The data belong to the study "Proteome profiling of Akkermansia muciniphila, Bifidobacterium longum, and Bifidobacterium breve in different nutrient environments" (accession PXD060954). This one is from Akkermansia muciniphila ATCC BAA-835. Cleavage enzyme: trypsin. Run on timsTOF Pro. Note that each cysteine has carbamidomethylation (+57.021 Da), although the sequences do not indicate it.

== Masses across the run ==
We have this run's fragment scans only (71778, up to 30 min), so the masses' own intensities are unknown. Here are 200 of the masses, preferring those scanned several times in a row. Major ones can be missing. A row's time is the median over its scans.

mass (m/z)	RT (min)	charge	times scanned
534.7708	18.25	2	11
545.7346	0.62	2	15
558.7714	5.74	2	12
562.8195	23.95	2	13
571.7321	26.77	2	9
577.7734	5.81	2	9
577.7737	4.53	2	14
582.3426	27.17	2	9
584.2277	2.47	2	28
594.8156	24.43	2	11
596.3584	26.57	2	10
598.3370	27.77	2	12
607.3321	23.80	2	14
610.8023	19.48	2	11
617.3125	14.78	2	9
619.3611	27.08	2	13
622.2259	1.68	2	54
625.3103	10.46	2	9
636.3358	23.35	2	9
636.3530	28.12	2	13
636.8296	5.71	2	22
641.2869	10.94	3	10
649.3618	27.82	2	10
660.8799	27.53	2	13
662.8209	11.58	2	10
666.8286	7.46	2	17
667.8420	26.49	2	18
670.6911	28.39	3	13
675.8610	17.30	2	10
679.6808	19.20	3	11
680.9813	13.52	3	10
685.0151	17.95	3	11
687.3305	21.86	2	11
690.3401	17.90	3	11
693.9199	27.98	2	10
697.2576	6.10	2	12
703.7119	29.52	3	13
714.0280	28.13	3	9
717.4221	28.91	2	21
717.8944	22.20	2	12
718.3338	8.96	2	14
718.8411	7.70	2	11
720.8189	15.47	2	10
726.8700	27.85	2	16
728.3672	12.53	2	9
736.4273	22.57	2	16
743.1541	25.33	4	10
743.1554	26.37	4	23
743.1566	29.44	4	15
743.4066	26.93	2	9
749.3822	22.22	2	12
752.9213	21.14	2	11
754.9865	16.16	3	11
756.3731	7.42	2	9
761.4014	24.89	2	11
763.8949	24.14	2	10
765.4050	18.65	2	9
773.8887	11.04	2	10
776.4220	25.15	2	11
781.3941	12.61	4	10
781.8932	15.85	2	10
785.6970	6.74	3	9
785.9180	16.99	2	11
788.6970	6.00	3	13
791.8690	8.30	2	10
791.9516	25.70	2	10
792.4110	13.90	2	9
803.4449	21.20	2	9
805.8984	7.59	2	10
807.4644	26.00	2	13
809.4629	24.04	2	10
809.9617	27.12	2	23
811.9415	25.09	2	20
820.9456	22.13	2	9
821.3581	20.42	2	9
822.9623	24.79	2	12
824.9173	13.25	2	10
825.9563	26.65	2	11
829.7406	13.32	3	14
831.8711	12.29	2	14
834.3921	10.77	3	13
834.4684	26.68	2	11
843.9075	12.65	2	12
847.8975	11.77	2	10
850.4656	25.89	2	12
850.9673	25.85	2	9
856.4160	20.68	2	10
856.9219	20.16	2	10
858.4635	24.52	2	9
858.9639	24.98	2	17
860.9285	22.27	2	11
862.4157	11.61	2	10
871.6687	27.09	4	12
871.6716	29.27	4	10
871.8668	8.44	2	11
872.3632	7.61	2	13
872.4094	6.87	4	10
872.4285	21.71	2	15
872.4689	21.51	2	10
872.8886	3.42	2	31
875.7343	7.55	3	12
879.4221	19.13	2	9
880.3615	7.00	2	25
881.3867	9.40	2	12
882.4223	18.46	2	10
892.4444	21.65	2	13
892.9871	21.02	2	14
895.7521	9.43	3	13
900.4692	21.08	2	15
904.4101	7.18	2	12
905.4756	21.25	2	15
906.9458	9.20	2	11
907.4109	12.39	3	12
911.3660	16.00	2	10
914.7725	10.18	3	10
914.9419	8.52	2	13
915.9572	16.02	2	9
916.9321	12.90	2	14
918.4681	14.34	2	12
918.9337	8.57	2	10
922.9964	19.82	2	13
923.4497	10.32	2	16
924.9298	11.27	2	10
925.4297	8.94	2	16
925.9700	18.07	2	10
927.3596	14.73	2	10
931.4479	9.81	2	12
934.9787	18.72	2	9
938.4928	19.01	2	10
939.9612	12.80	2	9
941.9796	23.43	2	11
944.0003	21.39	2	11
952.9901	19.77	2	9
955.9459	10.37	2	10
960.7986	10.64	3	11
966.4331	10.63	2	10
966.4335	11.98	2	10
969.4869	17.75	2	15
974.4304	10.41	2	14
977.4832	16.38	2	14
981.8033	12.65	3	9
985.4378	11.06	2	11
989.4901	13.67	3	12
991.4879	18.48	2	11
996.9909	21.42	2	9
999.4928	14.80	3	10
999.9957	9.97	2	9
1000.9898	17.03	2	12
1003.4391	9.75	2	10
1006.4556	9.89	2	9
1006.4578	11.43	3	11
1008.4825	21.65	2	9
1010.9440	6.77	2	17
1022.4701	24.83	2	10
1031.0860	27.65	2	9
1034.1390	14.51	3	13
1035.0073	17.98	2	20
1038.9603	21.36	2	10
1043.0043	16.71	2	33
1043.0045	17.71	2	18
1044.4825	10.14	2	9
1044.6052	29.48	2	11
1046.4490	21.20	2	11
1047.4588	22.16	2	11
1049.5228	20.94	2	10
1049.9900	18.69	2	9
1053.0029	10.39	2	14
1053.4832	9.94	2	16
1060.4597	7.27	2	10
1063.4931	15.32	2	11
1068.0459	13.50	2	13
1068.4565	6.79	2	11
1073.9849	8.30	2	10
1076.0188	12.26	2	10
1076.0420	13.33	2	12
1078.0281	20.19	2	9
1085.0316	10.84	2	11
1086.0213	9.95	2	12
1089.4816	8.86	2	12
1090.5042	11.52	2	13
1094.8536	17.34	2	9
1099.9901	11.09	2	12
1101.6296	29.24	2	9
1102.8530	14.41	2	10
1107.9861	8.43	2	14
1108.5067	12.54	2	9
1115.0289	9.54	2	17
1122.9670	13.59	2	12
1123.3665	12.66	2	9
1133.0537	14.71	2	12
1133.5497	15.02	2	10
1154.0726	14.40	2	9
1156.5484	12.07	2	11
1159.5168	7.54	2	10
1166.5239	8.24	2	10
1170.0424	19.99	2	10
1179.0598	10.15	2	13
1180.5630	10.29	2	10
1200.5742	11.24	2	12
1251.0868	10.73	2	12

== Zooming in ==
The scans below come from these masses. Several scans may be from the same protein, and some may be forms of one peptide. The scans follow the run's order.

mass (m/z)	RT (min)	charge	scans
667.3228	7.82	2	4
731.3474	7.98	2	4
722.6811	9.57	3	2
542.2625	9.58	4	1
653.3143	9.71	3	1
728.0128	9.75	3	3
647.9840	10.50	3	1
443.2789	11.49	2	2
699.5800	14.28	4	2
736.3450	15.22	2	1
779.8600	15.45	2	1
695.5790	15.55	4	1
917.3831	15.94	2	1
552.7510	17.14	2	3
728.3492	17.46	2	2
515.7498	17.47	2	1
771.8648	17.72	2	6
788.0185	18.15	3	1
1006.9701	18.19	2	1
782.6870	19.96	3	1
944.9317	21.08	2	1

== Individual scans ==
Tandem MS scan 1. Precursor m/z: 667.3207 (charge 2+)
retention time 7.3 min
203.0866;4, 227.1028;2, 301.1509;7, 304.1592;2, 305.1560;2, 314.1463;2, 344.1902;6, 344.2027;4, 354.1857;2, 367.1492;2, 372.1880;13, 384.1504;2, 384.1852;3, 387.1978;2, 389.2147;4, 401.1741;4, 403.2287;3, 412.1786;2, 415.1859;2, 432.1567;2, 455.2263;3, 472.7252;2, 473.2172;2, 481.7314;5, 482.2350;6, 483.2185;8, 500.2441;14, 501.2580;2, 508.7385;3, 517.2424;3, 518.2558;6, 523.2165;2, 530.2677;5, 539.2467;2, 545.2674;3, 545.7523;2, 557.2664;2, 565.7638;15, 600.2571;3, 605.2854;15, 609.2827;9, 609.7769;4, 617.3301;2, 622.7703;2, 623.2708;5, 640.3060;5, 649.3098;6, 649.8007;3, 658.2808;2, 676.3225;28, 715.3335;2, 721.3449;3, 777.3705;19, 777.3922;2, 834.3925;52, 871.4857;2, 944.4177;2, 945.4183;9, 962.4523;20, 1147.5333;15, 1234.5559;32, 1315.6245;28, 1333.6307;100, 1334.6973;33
Assigned peaks: 304.1592 [y2], 403.2287 [y3], 518.2558 [y4], 605.2854 [y5], 676.3225 [y6], 777.3705 [y7], 834.3925 [y8], 962.4523 [y9], 481.7314 [y9^2+], 517.2424 [y10^2+], 545.7523 [y11^2+], 1147.5333 [y12], 1234.5559 [y13], 301.1509 [b4], 372.1880 [b5], 500.2441 [b6], 557.2664 [b7], 945.4183 [y9-NH3], 472.7252 [y9-H2O^2+], 473.2172 [y9-NH3^2+], 508.7385 [y10-NH3^2+], 565.7638 [y12-NH3^2+], 482.2350 [b6-H2O], 483.2185 [b6-NH3], 539.2467 [b7-H2O], 640.3060 [b8-H2O], 344.1902 [a5], 1333.6307 [prec], 314.1463 [internal GGAQ]
Rank 1: VSGGAQGTASDVER
ID confidence: 0.99

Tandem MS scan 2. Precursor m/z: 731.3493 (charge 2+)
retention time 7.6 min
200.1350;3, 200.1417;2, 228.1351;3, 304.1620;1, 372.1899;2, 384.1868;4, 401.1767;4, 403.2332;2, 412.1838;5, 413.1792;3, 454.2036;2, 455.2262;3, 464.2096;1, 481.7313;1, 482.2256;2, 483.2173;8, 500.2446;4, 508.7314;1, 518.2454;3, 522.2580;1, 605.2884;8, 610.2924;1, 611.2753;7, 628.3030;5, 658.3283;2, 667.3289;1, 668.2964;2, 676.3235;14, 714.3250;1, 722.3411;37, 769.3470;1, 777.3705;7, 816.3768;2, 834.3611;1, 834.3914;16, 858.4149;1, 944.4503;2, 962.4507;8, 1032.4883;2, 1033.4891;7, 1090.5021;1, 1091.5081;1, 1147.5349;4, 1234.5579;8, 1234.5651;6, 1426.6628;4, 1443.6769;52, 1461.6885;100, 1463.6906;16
Relative to scan 1, the neutral mass is about 128.06 Da heavier. The peaks in common include scan 1's y5, y6, y7, y8, y9, y9^2+, y12 and y13. Moved by the same mass: scan 1's b5 to 500.2446 (b6 here), b6 to 628.3030 (b7 here).
Assigned peaks: 304.1620 [y2], 403.2332 [y3], 605.2884 [y5], 676.3235 [y6], 777.3705 [y7], 834.3914 [y8], 962.4507 [y9], 481.7313 [y9^2+], 1033.4891 [y10], 1090.5021 [y11], 1147.5349 [y12], 1234.5651 [y13], 667.3289 [y14^2+], 228.1351 [b2], 372.1899 [b4], 500.2446 [b6], 628.3030 [b7], 944.4503 [b11], 816.3768 [y8-H2O], 508.7314 [y10-NH3^2+], 412.1838 [b5-NH3], 483.2173 [b6-NH3], 610.2924 [b7-H2O], 611.2753 [b7-NH3], 668.2964 [b8-NH3], 769.3470 [b9-NH3], 200.1417 [a2], 722.3411 [prec-H2O^2+], 1461.6885 [prec], 1091.5081 [y11 M+1]
Rank 1: QVSGGAQGTASDVER
ID confidence: 0.99

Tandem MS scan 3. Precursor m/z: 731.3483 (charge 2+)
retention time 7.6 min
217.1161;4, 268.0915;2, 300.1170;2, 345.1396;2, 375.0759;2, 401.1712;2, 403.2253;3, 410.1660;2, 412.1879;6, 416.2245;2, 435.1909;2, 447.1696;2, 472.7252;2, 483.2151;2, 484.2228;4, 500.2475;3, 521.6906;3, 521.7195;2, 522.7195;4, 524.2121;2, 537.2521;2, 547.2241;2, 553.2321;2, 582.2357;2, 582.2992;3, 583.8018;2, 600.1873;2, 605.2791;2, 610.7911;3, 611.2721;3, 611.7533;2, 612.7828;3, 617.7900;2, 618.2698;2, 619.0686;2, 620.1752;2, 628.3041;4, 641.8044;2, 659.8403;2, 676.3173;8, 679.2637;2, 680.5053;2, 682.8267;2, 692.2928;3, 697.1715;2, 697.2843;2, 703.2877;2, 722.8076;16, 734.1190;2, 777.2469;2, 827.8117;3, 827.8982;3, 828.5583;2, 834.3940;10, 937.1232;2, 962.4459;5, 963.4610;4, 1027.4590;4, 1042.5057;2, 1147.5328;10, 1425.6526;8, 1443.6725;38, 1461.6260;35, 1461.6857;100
The same precursor as scan 2 and at about the same time. Recurring here: that scan's b6, b7, y3, y5, y6, y8, y9 and y12.
Assigned peaks: 403.2253 [y3], 605.2791 [y5], 676.3173 [y6], 834.3940 [y8], 962.4459 [y9], 1147.5328 [y12], 617.7900 [y13^2+], 500.2475 [b6], 628.3041 [b7], 472.7252 [y9-H2O^2+], 537.2521 [y11-NH3^2+], 412.1879 [b5-NH3], 483.2151 [b6-NH3], 611.2721 [b7-NH3], 1461.6857 [prec]
Rank 1: QVSGGAQGTASDVER
ID confidence: 0.99

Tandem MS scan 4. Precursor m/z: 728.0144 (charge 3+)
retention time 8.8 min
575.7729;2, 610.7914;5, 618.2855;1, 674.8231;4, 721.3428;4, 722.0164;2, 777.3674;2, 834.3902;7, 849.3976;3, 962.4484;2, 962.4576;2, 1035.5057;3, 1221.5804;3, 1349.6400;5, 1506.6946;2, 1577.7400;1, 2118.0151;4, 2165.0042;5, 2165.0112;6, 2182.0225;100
Against scan 2, this peptide measures about 720.34 Da heavier. The peaks in common include that scan's y7, y8 and y9.
Assigned peaks: 777.3674 [y7], 834.3902 [y8], 962.4576 [y9], 721.3428 [b6], 849.3976 [b7], 1035.5057 [b9], 610.7914 [b12^2+], 674.8231 [b13^2+], 1506.6946 [b15], 1577.7400 [b16], 722.0164 [prec-H2O^3+], 2182.0225 [prec]
Rank 1: SHVM(ox)IHQVSGGAQGTASDVER
ID confidence: 0.85
Not ruled out: other [0.15]

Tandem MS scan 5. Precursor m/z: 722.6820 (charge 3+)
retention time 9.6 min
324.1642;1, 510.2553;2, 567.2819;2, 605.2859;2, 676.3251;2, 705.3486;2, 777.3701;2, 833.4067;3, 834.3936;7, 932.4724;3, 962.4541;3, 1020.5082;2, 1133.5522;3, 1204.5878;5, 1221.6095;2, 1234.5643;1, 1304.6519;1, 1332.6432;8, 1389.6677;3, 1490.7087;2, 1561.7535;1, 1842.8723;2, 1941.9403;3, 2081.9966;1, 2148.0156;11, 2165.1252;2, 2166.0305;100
Against scan 4, this peptide measures about 16.00 Da lighter. The peaks in common include scan 4's y7, y8 and y9. Moved by the same mass: scan 4's b6 to 705.3486, b7 to 833.4067, b15 to 1490.7087, b16 to 1561.7535.
Assigned peaks: 605.2859 [y5], 676.3251 [y6], 777.3701 [y7], 834.3936 [y8], 962.4541 [y9], 1234.5643 [y13], 1842.8723 [y18], 1941.9403 [y19], 324.1642 [b3], 705.3486 [b6], 833.4067 [b7], 932.4724 [b8], 510.2553 [b9^2+], 1133.5522 [b11], 567.2819 [b11^2+], 1204.5878 [b12], 1332.6432 [b13], 1389.6677 [b14], 1490.7087 [b15], 1561.7535 [b16], 1304.6519 [a13], 2166.0305 [prec]
Rank 1: SHVMIHQVSGGAQGTASDVER
ID confidence: 0.99

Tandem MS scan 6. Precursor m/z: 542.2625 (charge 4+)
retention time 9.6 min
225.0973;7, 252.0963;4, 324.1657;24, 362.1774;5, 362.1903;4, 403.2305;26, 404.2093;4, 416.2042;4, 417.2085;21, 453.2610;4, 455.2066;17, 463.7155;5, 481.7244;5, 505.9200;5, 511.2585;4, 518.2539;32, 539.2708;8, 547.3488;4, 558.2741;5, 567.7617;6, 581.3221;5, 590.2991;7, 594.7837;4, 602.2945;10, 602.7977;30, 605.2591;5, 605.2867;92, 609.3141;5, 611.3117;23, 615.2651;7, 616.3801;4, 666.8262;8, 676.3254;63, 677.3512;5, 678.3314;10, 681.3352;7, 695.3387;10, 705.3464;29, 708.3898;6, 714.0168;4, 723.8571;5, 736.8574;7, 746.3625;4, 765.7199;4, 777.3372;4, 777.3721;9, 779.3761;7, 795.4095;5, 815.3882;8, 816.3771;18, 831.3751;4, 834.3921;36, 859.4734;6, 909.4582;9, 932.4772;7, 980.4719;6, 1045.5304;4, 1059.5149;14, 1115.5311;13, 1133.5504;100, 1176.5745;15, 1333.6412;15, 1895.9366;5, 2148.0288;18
Same neutral mass as scan 5, in a different charge state and at about the same time. Recurring here: that scan's b3, b6, b8, b11, y5, y6, y7 and y8.
Assigned peaks: 403.2305 [y3], 518.2539 [y4], 605.2867 [y5], 676.3254 [y6], 777.3721 [y7], 834.3921 [y8], 481.7244 [y9^2+], 1333.6412 [y14], 225.0973 [b2], 324.1657 [b3], 455.2066 [b4], 705.3464 [b6], 417.2085 [b7^2+], 932.4772 [b8], 1133.5504 [b11], 602.7977 [b12^2+], 666.8262 [b13^2+], 695.3387 [b14^2+], 815.3882 [b7-H2O], 816.3771 [b7-NH3], 1059.5149 [b10-NH3], 1115.5311 [b11-H2O], 558.2741 [b11-H2O^2+], 736.8574 [b15-H2O^2+], 677.3512 [a6]
Rank 1: SHVMIHQVSGGAQGTASDVER
ID confidence: 0.99

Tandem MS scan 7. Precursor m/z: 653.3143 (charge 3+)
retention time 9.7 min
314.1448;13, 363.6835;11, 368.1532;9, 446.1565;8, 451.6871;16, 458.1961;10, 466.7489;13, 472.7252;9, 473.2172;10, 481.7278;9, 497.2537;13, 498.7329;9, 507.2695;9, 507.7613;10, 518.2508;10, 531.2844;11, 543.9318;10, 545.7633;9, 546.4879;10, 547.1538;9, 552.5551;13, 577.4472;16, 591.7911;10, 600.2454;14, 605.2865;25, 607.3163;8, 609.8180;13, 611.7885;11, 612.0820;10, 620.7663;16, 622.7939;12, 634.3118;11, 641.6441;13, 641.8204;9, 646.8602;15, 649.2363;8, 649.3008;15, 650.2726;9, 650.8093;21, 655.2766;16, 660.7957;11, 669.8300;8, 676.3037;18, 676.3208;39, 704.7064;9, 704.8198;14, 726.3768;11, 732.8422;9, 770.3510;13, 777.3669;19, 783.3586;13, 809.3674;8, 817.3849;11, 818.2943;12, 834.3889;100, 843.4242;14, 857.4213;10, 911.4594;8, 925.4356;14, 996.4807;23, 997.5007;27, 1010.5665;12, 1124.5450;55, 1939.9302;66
Against scan 4, this peptide measures about 224.10 Da lighter. The peaks in common include that scan's y7 and y8. Moved by the same mass: scan 4's b6 to 497.2537 (b4 here).
Assigned peaks: 518.2508 [y4], 605.2865 [y5], 676.3208 [y6], 777.3669 [y7], 834.3889 [y8], 481.7278 [y9^2+], 545.7633 [y11^2+], 497.2537 [b4], 925.4356 [b9], 996.4807 [b10], 1124.5450 [b11], 641.8204 [b13^2+], 472.7252 [y9-H2O^2+], 473.2172 [y9-NH3^2+], 314.1448 [internal GGAQ]
Rank 1: VM(ox)IHQVSGGAQGTASDVER
ID confidence: 0.85
Not ruled out: VMIH(ox)QVSGGAQGTASDVER [0.05]
The site of the modification is ambiguous.

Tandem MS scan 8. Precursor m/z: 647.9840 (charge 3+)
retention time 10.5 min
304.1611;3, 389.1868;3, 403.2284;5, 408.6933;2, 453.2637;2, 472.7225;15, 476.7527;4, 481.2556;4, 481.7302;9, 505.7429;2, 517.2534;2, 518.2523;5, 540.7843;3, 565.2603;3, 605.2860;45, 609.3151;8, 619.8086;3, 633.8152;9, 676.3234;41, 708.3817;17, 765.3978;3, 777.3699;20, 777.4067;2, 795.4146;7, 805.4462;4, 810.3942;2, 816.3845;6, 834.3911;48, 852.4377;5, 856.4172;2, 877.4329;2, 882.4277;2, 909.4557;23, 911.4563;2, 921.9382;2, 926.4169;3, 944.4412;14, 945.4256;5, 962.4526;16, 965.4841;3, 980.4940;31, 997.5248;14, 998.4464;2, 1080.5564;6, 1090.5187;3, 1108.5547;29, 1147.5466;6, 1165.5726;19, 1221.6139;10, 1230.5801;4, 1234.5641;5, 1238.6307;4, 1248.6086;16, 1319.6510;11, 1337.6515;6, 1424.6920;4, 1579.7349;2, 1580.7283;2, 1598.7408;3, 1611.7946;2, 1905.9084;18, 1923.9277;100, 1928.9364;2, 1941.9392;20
Relative to scan 7, this peptide measures about 15.99 Da lighter. Recurring here: that scan's y4, y5, y6, y7, y8 and y9^2+. Moved by the same mass, divided by the ion's charge: scan 7's b4 to 481.2556, b9 to 909.4557, b10 to 980.4940, b11 to 1108.5547, b13^2+ to 633.8152.
Assigned peaks: 304.1611 [y2], 403.2284 [y3], 518.2523 [y4], 605.2860 [y5], 676.3234 [y6], 777.3699 [y7], 389.1868 [y7^2+], 834.3911 [y8], 962.4526 [y9], 481.7302 [y9^2+], 517.2534 [y10^2+], 1090.5187 [y11], 1234.5641 [y13], 1598.7408 [y16], 856.4172 [y17^2+], 921.9382 [y18^2+], 481.2556 [b4], 609.3151 [b5], 708.3817 [b6], 795.4146 [b7], 852.4377 [b8], 909.4557 [b9], 980.4940 [b10], 1108.5547 [b11], 1165.5726 [b12], 633.8152 [b13^2+], 1337.6515 [b14], 1424.6920 [b15], 816.3845 [y8-H2O], 408.6933 [y8-H2O^2+], 944.4412 [y9-H2O], 945.4256 [y9-NH3], 472.7225 [y9-H2O^2+], 565.2603 [y12-H2O^2+], 1580.7283 [y16-H2O], 777.4067 [b7-H2O], 1248.6086 [b13-H2O], 1319.6510 [b14-H2O], 453.2637 [a4], 1080.5564 [a11], 1941.9392 [prec]
Rank 1: VMIHQVSGGAQGTASDVER
ID confidence: 0.99

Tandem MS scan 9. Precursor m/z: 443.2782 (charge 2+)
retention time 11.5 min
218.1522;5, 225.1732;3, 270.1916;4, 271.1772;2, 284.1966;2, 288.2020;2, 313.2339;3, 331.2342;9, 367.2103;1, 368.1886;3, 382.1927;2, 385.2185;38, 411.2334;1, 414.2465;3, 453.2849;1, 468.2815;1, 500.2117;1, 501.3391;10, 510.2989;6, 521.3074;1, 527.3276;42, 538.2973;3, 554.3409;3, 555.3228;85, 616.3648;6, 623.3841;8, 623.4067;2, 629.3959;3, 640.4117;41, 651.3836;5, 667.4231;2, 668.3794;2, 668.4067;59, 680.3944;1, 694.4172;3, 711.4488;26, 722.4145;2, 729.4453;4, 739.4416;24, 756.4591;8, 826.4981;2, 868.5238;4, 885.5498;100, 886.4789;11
Assigned peaks: 218.1522 [y2], 331.2342 [y3], 501.3391 [y5], 616.3648 [y6], 729.4453 [y7], 270.1916 [b2], 385.2185 [b3], 555.3228 [b5], 668.4067 [b6], 739.4416 [b7], 367.2103 [b3-H2O], 368.1886 [b3-NH3], 538.2973 [b5-NH3], 651.3836 [b6-NH3], 722.4145 [b7-NH3], 527.3276 [a5], 640.4117 [a6], 711.4488 [a7], 885.5498 [prec], 284.1966 [internal GIL]
Rank 1: RLN(deam)GILAK
ID confidence: 0.99

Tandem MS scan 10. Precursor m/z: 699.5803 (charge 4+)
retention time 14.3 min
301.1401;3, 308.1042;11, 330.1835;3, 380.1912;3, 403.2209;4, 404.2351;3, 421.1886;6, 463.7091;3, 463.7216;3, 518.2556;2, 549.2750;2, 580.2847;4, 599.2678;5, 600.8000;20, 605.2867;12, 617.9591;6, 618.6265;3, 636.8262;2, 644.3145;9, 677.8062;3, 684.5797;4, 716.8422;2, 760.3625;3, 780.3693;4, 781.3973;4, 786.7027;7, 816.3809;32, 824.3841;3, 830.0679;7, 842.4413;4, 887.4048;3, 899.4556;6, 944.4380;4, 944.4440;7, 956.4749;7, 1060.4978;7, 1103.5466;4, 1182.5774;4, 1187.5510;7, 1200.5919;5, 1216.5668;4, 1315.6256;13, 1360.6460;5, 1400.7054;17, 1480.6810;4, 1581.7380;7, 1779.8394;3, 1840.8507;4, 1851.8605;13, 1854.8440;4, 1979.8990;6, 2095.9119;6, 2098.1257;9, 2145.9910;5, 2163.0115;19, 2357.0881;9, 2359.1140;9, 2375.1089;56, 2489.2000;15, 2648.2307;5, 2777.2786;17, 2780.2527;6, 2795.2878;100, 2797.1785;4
Assigned peaks: 518.2556 [y4], 605.2867 [y5], 380.1912 [y7^2+], 816.3809 [y8], 944.4440 [y9], 1216.5668 [y13], 1315.6256 [y14], 1840.8507 [y18], 2375.1089 [y23], 830.0679 [y24^3+], 2648.2307 [y25], 308.1042 [b2], 421.1886 [b3], 1480.6810 [b12], 1851.8605 [b17], 617.9591 [b17^3+], 1979.8990 [b18], 1060.4978 [b20^2+], 463.7216 [y9-H2O^2+], 2145.9910 [y21-H2O], 2357.0881 [y23-H2O], 2795.2878 [prec]
Rank 1: FCLPNSHVM(ox)IHQVSGGAQGT(-h2o)ASDVER
ID confidence: 0.35
Not ruled out: other [0.65]

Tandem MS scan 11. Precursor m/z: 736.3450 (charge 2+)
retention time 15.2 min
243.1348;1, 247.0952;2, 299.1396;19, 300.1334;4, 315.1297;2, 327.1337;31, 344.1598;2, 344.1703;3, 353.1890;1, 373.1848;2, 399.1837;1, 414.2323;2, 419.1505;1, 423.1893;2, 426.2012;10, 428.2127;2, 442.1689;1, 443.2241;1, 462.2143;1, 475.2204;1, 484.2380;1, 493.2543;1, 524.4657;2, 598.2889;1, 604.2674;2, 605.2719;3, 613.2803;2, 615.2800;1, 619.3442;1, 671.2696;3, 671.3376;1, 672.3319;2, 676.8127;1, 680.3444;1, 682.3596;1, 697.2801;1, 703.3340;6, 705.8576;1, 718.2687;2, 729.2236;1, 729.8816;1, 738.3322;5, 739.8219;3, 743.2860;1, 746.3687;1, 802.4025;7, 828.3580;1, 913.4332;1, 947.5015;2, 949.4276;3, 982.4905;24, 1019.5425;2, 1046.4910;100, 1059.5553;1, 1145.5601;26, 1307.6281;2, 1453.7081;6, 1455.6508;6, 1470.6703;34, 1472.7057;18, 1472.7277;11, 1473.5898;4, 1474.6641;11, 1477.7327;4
Assigned peaks: 475.2204 [y4], 604.2674 [y5], 703.3340 [y6], 802.4025 [y7], 1046.4910 [y9], 1145.5601 [y10], 327.1337 [b2], 426.2012 [b3], 982.4905 [y9-CH4SO], 299.1396 [a2]
Rank 1: YYVPM(ox)VVEQDGR
ID confidence: 0.98

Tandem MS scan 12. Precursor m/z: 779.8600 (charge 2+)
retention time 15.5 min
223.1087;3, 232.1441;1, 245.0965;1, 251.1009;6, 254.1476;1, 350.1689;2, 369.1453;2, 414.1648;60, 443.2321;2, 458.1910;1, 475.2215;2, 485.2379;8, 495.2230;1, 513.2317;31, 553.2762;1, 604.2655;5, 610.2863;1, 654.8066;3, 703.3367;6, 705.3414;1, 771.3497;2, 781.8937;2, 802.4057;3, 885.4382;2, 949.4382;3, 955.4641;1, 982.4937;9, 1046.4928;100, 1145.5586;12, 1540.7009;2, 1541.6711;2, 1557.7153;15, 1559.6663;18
Compared with scan 11, this peptide measures about 87.03 Da heavier. Shared peaks include scan 11's y4, y5, y6, y7, y9 and y10. Moved by the same mass: that scan's b2 to 414.1648 (b3 here), b3 to 513.2317 (b4 here).
Assigned peaks: 232.1441 [y2], 475.2215 [y4], 604.2655 [y5], 703.3367 [y6], 802.4057 [y7], 949.4382 [y8], 1046.4928 [y9], 1145.5586 [y10], 654.8066 [y11^2+], 251.1009 [b2], 414.1648 [b3], 513.2317 [b4], 610.2863 [b5], 955.4641 [b8], 458.1910 [y4-NH3], 885.4382 [y8-CH4SO], 982.4937 [y9-CH4SO], 495.2230 [b4-H2O], 223.1087 [a2], 485.2379 [a4], 771.3497 [prec-NH3^2+], 245.0965 [internal PM(ox)], 443.2321 [internal VPM(ox)V]
Rank 1: SYYVPM(ox)VVEQDGR
ID confidence: 0.99

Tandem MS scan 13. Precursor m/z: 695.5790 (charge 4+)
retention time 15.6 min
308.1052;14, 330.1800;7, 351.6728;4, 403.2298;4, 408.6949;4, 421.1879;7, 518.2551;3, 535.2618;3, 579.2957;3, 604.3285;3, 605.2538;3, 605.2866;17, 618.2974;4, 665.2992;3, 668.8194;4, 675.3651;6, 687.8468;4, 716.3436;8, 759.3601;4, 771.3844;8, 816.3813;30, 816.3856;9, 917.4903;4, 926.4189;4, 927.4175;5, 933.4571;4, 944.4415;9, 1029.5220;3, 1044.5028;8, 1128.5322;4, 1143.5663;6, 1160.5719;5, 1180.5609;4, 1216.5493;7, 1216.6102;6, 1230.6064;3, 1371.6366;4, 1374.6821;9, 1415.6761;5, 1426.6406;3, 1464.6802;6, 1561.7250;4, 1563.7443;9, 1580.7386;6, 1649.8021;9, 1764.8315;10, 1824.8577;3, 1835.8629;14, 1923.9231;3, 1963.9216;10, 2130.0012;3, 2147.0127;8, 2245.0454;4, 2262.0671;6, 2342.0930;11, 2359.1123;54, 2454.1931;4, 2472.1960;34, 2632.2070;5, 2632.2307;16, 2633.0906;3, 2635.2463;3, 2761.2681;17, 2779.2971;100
Against scan 6, this peptide measures about 613.27 Da heavier. Recurring here: that scan's y3, y4 and y5.
Assigned peaks: 403.2298 [y3], 518.2551 [y4], 605.2866 [y5], 759.3601 [y7], 816.3856 [y8], 408.6949 [y8^2+], 944.4415 [y9], 1216.5493 [y13], 1580.7386 [y16], 1824.8577 [y18], 1923.9231 [y19], 2359.1123 [y23], 2472.1960 [y24], 2632.2307 [y25], 308.1052 [b2], 421.1879 [b3], 668.8194 [b11^2+], 1464.6802 [b12], 1563.7443 [b13], 1764.8315 [b16], 1835.8629 [b17], 1963.9216 [b18], 2262.0671 [b22], 927.4175 [y9-NH3], 1426.6406 [y15-NH3], 2130.0012 [y21-H2O], 2342.0930 [y23-NH3], 2454.1931 [y24-H2O], 2779.2971 [prec], 535.2618 [internal PNSHV]
Rank 1: FCLPNSHVMIHQVSGGAQGT(-h2o)ASDVER
ID confidence: 0.85
Not ruled out: other [0.15]

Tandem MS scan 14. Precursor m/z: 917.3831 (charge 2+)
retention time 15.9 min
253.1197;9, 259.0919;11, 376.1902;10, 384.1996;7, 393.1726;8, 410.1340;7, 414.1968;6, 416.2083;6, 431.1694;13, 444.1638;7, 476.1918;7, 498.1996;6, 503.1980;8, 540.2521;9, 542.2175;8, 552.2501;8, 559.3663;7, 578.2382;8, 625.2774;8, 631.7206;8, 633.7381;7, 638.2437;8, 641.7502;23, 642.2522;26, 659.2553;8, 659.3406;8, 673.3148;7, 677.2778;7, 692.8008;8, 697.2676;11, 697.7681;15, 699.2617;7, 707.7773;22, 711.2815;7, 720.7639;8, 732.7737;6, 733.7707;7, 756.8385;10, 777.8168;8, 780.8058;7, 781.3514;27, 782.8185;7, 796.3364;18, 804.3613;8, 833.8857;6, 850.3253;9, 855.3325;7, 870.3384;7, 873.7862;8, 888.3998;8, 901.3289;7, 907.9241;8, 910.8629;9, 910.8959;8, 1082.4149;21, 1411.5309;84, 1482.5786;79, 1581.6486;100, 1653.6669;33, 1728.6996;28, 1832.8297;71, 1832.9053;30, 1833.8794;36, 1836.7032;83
Assigned peaks: 253.1197 [y2], 850.3253 [b7], 1082.4149 [b9], 641.7502 [b11^2+], 1411.5309 [b12], 1482.5786 [b13], 1581.6486 [b14], 697.2676 [b12-H2O^2+], 697.7681 [b12-NH3^2+], 732.7737 [b13-H2O^2+], 782.8185 [b14-NH3^2+], 642.2522 [b11^2+ M+1]
Rank 1: DADRDNYMTAEEAVAY
ID confidence: 0.75
Not ruled out: other [0.25]

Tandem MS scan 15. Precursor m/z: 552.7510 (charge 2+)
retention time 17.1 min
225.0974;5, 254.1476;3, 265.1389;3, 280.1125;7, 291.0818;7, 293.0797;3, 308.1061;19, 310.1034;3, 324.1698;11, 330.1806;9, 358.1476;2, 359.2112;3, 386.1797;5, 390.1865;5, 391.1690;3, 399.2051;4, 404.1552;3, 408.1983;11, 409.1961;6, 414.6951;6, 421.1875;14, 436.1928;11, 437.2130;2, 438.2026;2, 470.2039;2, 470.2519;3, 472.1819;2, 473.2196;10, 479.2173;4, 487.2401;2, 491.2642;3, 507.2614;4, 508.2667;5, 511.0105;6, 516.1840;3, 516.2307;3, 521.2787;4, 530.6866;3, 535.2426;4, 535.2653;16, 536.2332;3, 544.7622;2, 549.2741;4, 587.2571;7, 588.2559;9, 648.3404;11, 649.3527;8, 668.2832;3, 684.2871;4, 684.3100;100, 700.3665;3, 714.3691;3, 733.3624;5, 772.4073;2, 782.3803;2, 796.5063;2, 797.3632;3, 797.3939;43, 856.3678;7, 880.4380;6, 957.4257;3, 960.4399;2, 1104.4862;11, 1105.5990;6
Compared with scan 13, this peptide measures about 1674.80 Da lighter. The peaks in common include that scan's b2 and b3. Moved by the same mass: scan 13's y23 to 684.3100 (y6 here), y24 to 797.3939 (y7 here), y25 to 957.4257 (y8 here).
Assigned peaks: 386.1797 [y3], 473.2196 [y4], 587.2571 [y5], 684.3100 [y6], 797.3939 [y7], 399.2051 [y7^2+], 957.4257 [y8], 479.2173 [y8^2+], 308.1061 [b2], 421.1875 [b3], 856.3678 [b7], 470.2039 [y8-H2O^2+], 280.1125 [a2], 1104.4862 [prec], 225.0974 [internal SH], 436.1928 [internal PNSH]
Rank 1: FCLPNSHVM
ID confidence: 0.99

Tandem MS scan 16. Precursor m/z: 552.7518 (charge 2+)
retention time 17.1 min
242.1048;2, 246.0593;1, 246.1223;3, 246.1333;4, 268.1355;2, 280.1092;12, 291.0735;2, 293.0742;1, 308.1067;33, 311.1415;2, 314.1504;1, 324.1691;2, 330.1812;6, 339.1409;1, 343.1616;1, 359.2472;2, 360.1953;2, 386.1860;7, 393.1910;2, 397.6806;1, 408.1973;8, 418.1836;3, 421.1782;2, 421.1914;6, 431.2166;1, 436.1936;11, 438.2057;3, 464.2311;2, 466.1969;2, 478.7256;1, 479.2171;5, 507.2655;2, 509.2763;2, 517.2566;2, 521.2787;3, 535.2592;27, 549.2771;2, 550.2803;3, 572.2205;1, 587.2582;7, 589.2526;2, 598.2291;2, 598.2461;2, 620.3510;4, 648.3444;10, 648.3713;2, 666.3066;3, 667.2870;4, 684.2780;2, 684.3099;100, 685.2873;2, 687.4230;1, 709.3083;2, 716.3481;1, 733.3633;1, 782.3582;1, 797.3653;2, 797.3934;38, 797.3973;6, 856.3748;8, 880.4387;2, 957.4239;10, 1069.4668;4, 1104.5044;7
The same precursor as scan 15 and at about the same time. Recurring here: scan 15's b3, b7, y3, y5, y6, y7, y8 and y8^2+.
Assigned peaks: 386.1860 [y3], 587.2582 [y5], 684.3099 [y6], 797.3973 [y7], 957.4239 [y8], 479.2171 [y8^2+], 308.1067 [b2], 421.1914 [b3], 856.3748 [b7], 666.3066 [y6-H2O], 667.2870 [y6-NH3], 280.1092 [a2], 393.1910 [a3], 324.1691 [internal SHV], 339.1409 [internal NSH], 436.1936 [internal PNSH], 438.2057 [internal NSHV], 535.2592 [internal PNSHV]
Rank 1: FCLPNSHVM
ID confidence: 0.99

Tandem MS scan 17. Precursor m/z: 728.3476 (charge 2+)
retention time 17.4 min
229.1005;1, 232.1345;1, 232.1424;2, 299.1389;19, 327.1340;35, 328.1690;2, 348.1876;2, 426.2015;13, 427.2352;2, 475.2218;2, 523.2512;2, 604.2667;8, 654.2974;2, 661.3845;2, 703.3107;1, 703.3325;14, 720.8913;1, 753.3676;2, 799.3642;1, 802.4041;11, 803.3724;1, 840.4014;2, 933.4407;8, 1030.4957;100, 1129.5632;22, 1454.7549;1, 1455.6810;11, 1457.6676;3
Relative to scan 11, the neutral mass is about 15.99 Da lighter. Shared peaks include that scan's b2, b3, y4, y5, y6 and y7. Moved by the same mass: that scan's y9 to 1030.4957, y10 to 1129.5632.
Assigned peaks: 232.1424 [y2], 475.2218 [y4], 604.2667 [y5], 703.3325 [y6], 802.4041 [y7], 933.4407 [y8], 1030.4957 [y9], 1129.5632 [y10], 327.1340 [b2], 426.2015 [b3], 523.2512 [b4], 654.2974 [b5], 753.3676 [b6], 299.1389 [a2], 1455.6810 [prec], 229.1005 [internal PM], 328.1690 [internal VPM], 427.2352 [internal VPMV]
Rank 1: YYVPMVVEQDGR
ID confidence: 0.99

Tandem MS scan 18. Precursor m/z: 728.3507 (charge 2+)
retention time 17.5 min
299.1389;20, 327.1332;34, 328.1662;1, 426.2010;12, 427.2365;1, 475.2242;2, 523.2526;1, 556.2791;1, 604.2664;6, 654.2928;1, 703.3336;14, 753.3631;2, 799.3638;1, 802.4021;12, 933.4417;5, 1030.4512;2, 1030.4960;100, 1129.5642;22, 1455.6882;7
Same precursor as scan 17 and at about the same time. The peaks in common include scan 17's b6, y4, y5, y6, y7, y8, y9 and y10.
Assigned peaks: 475.2242 [y4], 604.2664 [y5], 703.3336 [y6], 802.4021 [y7], 933.4417 [y8], 1030.4960 [y9], 1129.5642 [y10], 327.1332 [b2], 426.2010 [b3], 523.2526 [b4], 654.2928 [b5], 753.3631 [b6], 556.2791 [y10-H2O^2+], 299.1389 [a2], 1455.6882 [prec], 328.1662 [internal VPM], 427.2365 [internal VPMV]
Rank 1: YYVPMVVEQDGR
ID confidence: 0.99

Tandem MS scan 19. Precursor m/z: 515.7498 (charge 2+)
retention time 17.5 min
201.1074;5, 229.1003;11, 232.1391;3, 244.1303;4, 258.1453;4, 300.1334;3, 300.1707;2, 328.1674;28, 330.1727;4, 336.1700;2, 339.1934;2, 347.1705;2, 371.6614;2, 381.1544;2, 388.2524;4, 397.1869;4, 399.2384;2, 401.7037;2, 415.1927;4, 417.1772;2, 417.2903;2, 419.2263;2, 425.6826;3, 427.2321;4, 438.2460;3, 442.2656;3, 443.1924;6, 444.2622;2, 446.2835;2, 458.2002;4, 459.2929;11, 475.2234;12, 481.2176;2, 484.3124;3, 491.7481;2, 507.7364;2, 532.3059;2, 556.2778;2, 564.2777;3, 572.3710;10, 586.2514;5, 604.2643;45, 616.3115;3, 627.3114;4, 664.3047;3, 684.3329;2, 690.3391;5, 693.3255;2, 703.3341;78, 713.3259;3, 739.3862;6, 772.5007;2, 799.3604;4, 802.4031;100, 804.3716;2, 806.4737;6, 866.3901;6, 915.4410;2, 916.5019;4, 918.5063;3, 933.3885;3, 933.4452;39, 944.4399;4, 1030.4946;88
Compared with scan 17, the neutral mass is about 425.20 Da lighter. Shared peaks include that scan's y2, y4, y5, y6, y7 and y8. Moved by the same mass: scan 17's b5 to 229.1003 (b2 here), b6 to 328.1674 (b3 here).
Assigned peaks: 232.1391 [y2], 347.1705 [y3], 475.2234 [y4], 604.2643 [y5], 703.3341 [y6], 802.4031 [y7], 401.7037 [y7^2+], 933.4452 [y8], 229.1003 [b2], 328.1674 [b3], 427.2321 [b4], 556.2778 [b5], 684.3329 [b6], 799.3604 [b7], 458.2002 [y4-NH3], 586.2514 [y5-H2O], 915.4410 [y8-H2O], 201.1074 [a2], 300.1707 [a3], 399.2384 [a4], 1030.4946 [prec]
Rank 1: PMVVEQDGR
ID confidence: 0.99

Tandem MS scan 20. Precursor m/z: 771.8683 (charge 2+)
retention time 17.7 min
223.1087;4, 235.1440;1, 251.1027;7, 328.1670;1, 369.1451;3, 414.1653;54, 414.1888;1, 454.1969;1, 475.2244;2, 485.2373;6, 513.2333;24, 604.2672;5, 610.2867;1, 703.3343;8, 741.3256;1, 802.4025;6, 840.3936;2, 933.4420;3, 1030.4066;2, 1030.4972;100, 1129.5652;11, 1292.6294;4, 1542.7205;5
Relative to scan 12, this peptide measures about 15.98 Da lighter. Shared peaks include scan 12's b2, b3, b4, b5, y4, y5, y6 and y7. Shifted by that mass: scan 12's y8 to 933.4420, y9 to 1030.4972, y10 to 1129.5652.
Assigned peaks: 475.2244 [y4], 604.2672 [y5], 703.3343 [y6], 802.4025 [y7], 933.4420 [y8], 1030.4972 [y9], 1129.5652 [y10], 1292.6294 [y11], 251.1027 [b2], 414.1653 [b3], 513.2333 [b4], 610.2867 [b5], 741.3256 [b6], 840.3936 [b7], 223.1087 [a2], 485.2373 [a4], 1542.7205 [prec], 328.1670 [internal VPM]
Rank 1: SYYVPMVVEQDGR
ID confidence: 0.99

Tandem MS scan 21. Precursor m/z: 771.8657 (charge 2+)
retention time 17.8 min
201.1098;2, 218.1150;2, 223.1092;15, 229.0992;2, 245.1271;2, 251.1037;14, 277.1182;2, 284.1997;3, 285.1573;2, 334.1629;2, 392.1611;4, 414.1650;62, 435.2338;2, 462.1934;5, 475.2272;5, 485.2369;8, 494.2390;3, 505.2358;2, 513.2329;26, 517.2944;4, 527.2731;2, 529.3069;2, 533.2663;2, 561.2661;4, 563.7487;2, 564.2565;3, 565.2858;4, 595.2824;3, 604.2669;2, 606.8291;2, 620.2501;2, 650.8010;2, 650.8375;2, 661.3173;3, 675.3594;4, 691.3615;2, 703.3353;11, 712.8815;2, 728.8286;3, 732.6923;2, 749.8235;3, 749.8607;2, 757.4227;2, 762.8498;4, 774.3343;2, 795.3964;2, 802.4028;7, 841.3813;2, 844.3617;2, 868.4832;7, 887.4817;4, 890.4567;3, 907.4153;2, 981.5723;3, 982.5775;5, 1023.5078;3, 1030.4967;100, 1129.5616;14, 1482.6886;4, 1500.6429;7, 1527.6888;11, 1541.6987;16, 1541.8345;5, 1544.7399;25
Same precursor as scan 20 and at about the same time. Recurring here: that scan's b3, b4, y4, y5, y6, y7, y9 and y10.
Assigned peaks: 475.2272 [y4], 604.2669 [y5], 703.3353 [y6], 802.4028 [y7], 1030.4967 [y9], 1129.5616 [y10], 565.2858 [y10^2+], 251.1037 [b2], 414.1650 [b3], 513.2329 [b4], 223.1092 [a2], 485.2369 [a4], 229.0992 [internal PM]
Rank 1: SYYVPMVVEQDGR
ID confidence: 0.99

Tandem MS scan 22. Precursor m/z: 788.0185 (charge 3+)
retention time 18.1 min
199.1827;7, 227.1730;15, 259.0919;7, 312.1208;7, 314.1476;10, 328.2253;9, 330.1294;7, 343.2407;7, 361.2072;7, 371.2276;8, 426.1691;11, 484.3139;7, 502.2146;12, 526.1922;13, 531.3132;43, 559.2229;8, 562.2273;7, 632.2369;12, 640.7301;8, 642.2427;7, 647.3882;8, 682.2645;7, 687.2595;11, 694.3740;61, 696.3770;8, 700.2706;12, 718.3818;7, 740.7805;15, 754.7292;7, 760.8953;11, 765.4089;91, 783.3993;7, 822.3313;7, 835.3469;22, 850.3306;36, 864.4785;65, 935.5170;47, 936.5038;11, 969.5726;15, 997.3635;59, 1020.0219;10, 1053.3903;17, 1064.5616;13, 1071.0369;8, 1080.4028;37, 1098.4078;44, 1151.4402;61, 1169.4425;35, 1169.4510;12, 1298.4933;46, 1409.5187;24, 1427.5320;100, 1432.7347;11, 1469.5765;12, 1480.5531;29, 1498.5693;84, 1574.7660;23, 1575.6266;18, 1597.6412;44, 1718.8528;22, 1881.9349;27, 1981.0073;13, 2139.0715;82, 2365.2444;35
Assigned peaks: 361.2072 [y3], 531.3132 [y5], 694.3740 [y6], 765.4089 [y7], 864.4785 [y8], 935.5170 [y9], 1064.5616 [y10], 687.2595 [b6], 850.3306 [b7], 997.3635 [b8], 1098.4078 [b9], 1169.4510 [b10], 1298.4933 [b11], 1427.5320 [b12], 1498.5693 [b13], 1597.6412 [b14], 1080.4028 [b9-H2O], 1151.4402 [b10-H2O], 1409.5187 [b12-H2O], 1480.5531 [b13-H2O], 740.7805 [b13-H2O^2+], 822.3313 [a7], 259.0919 [internal EE], 312.1208 [internal AEE-H2O], 330.1294 [internal AEE], 526.1922 [internal NYM(ox)T]
Rank 1: DADRDNYM(ox)TAEEAVAYGLVDK
ID confidence: 0.99

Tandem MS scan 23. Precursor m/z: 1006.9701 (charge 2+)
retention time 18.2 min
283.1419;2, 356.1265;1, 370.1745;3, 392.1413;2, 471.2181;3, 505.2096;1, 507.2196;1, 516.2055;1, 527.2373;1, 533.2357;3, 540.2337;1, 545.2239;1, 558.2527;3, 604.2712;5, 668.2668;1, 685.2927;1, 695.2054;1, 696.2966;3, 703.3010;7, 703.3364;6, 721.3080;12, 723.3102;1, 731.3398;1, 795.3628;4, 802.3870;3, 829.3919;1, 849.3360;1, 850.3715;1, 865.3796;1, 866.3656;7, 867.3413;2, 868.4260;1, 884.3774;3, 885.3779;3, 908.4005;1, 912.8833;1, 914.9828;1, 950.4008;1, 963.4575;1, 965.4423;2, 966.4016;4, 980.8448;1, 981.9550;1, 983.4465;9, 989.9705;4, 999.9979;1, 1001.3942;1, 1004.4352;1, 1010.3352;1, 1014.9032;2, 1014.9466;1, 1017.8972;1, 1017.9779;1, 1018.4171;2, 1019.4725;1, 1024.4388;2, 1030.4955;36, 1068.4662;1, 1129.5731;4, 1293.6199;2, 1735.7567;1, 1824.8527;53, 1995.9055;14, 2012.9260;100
Relative to scan 20, the neutral mass is about 470.20 Da heavier. The peaks in common include that scan's y5, y6, y9 and y10. Shifted by that mass: scan 20's b2 to 721.3080 (b7 here), b3 to 884.3774 (b8 here), b4 to 983.4465 (b9 here).
Assigned peaks: 604.2712 [y5], 703.3364 [y6], 1030.4955 [y9], 1129.5731 [y10], 1824.8527 [y16], 963.4575 [y17^2+], 471.2181 [b5], 558.2527 [b6], 721.3080 [b7], 884.3774 [b8], 983.4465 [b9], 540.2337 [b6-H2O], 703.3010 [b7-H2O], 866.3656 [b8-H2O], 867.3413 [b8-NH3], 965.4423 [b9-H2O], 2012.9260 [prec], 283.1419 [internal PAN], 370.1745 [internal PANS], 533.2357 [internal PANSY], 696.2966 [internal PANSYY], 885.3779 [b8 M+1]
Rank 1: STPANSYYVPMVVEQDGR
ID confidence: 0.99

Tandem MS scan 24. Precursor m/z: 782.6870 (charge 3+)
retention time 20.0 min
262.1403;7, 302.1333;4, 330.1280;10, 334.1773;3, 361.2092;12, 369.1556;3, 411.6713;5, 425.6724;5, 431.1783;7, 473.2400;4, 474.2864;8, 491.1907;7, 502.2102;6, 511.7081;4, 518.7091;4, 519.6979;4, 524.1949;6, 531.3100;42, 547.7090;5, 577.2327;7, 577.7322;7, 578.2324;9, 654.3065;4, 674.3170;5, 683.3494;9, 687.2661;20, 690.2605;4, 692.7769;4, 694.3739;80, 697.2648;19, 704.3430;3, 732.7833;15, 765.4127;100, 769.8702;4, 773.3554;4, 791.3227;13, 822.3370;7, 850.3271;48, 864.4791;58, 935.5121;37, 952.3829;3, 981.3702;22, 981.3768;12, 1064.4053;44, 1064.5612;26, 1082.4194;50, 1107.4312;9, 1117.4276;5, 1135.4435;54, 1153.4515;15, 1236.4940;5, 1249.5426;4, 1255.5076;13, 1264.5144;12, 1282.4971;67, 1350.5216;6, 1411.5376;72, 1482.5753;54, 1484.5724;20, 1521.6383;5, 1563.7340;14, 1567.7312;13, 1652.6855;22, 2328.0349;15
Compared with scan 22, the neutral mass is about 15.99 Da lighter. Recurring here: that scan's b7, y3, y5, y6, y7, y8, y9 and y10. Shifted by that mass: that scan's b8 to 981.3702, b9 to 1082.4194, b10 to 1153.4515, b11 to 1282.4971, b12 to 1411.5376.
Assigned peaks: 262.1403 [y2], 361.2092 [y3], 474.2864 [y4], 531.3100 [y5], 694.3739 [y6], 765.4127 [y7], 864.4791 [y8], 935.5121 [y9], 1064.5612 [y10], 683.3494 [y13^2+], 687.2661 [b6], 850.3271 [b7], 425.6724 [b7^2+], 981.3702 [b8], 491.1907 [b8^2+], 1082.4194 [b9], 1153.4515 [b10], 577.2327 [b10^2+], 1282.4971 [b11], 1411.5376 [b12], 1482.5753 [b13], 791.3227 [b14^2+], 1652.6855 [b15], 1064.4053 [b9-H2O], 1135.4435 [b10-H2O], 697.2648 [b12-H2O^2+], 732.7833 [b13-H2O^2+], 822.3370 [a7], 302.1333 [internal TAE], 330.1280 [internal AEE], 334.1773 [internal VAY], 431.1783 [internal TAEE], 577.7322 [b10^2+ M+1], 578.2324 [b10^2+ M+2]
Rank 1: DADRDNYMTAEEAVAYGLVDK
ID confidence: 0.99

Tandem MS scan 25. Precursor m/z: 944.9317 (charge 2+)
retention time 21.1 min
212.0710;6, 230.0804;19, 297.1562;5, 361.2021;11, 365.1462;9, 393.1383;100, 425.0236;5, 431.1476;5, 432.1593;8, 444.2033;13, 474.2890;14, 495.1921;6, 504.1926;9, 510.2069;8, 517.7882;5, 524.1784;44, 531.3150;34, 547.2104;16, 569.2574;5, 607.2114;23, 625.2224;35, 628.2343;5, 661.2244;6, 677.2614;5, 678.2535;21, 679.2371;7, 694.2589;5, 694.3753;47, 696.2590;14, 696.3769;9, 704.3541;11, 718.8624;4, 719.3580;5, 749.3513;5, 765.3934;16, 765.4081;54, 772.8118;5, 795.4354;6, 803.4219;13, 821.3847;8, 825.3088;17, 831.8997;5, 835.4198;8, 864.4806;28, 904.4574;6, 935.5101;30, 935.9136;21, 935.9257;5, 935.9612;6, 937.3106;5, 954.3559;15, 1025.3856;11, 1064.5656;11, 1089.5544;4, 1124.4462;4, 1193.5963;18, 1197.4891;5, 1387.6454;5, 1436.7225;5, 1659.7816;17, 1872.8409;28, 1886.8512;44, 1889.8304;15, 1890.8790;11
Compared with scan 24, the neutral mass is about 457.19 Da lighter. The peaks in common include that scan's y3, y4, y5, y6, y7, y8, y9 and y10. Shifted by that mass: scan 24's b6 to 230.0804 (b2 here), b7 to 393.1383 (b3 here), b8 to 524.1784 (b4 here), b9 to 625.2224 (b5 here), b10 to 696.2590 (b6 here).
Assigned peaks: 361.2021 [y3], 474.2890 [y4], 531.3150 [y5], 694.3753 [y6], 765.4081 [y7], 864.4806 [y8], 935.5101 [y9], 1064.5656 [y10], 1193.5963 [y11], 1659.7816 [y15], 230.0804 [b2], 393.1383 [b3], 524.1784 [b4], 625.2224 [b5], 696.2590 [b6], 825.3088 [b7], 954.3559 [b8], 1025.3856 [b9], 1124.4462 [b10], 821.3847 [y15-H2O^2+], 607.2114 [b5-H2O], 678.2535 [b6-H2O], 679.2371 [b6-NH3], 937.3106 [b8-NH3], 365.1462 [a3], 935.9257 [prec-H2O^2+]
Rank 1: DNYMTAEEAVAYGLVDK
ID confidence: 0.99

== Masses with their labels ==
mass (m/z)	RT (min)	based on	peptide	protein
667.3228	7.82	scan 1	VSGGAQGTASDVER	clpP
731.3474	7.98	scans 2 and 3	QVSGGAQGTASDVER	clpP
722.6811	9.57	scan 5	SHVMIHQVSGGAQGTASDVER	clpP
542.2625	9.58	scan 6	SHVMIHQVSGGAQGTASDVER	clpP
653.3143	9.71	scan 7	VM(ox)IHQVSGGAQGTASDVER (site uncertain)	clpP
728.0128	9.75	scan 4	SHVM(ox)IHQVSGGAQGTASDVER	clpP
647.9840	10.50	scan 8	VMIHQVSGGAQGTASDVER	clpP
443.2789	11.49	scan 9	RLN(deam)GILAK	clpP
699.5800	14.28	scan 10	FCLPNSHVM(ox)IHQVSGGAQGT(-h2o)ASDVER (only a guess)	clpP, if the peptide is right
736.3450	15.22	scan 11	YYVPM(ox)VVEQDGR	clpP
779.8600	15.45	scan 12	SYYVPM(ox)VVEQDGR	clpP
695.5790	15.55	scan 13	FCLPNSHVMIHQVSGGAQGT(-h2o)ASDVER	clpP
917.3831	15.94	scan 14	DADRDNYMTAEEAVAY (uncertain)	clpP, if the peptide is right
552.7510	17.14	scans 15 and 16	FCLPNSHVM	clpP
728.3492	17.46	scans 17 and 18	YYVPMVVEQDGR	clpP
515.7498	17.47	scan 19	PMVVEQDGR	clpP
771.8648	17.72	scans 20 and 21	SYYVPMVVEQDGR	clpP
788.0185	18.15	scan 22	DADRDNYM(ox)TAEEAVAYGLVDK	clpP
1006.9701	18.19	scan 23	STPANSYYVPMVVEQDGR	clpP
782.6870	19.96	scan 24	DADRDNYMTAEEAVAYGLVDK	clpP
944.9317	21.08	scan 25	DNYMTAEEAVAYGLVDK	clpP

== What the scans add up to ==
- Scans 1, 2, 3, 4, 5, 6, 7, 8, 9, 11, 12, 13, 15, 16, 17, 18, 19, 20, 21, 22, 23, 24 and 25: 13 peptides of ATP-dependent Clp protease proteolytic subunit (clpP, B2UQZ2). These scans cover residues 9-26, 126-151, 162-169 and 181-201 of its 218 residues. Scans 10 and 14 may belong here too.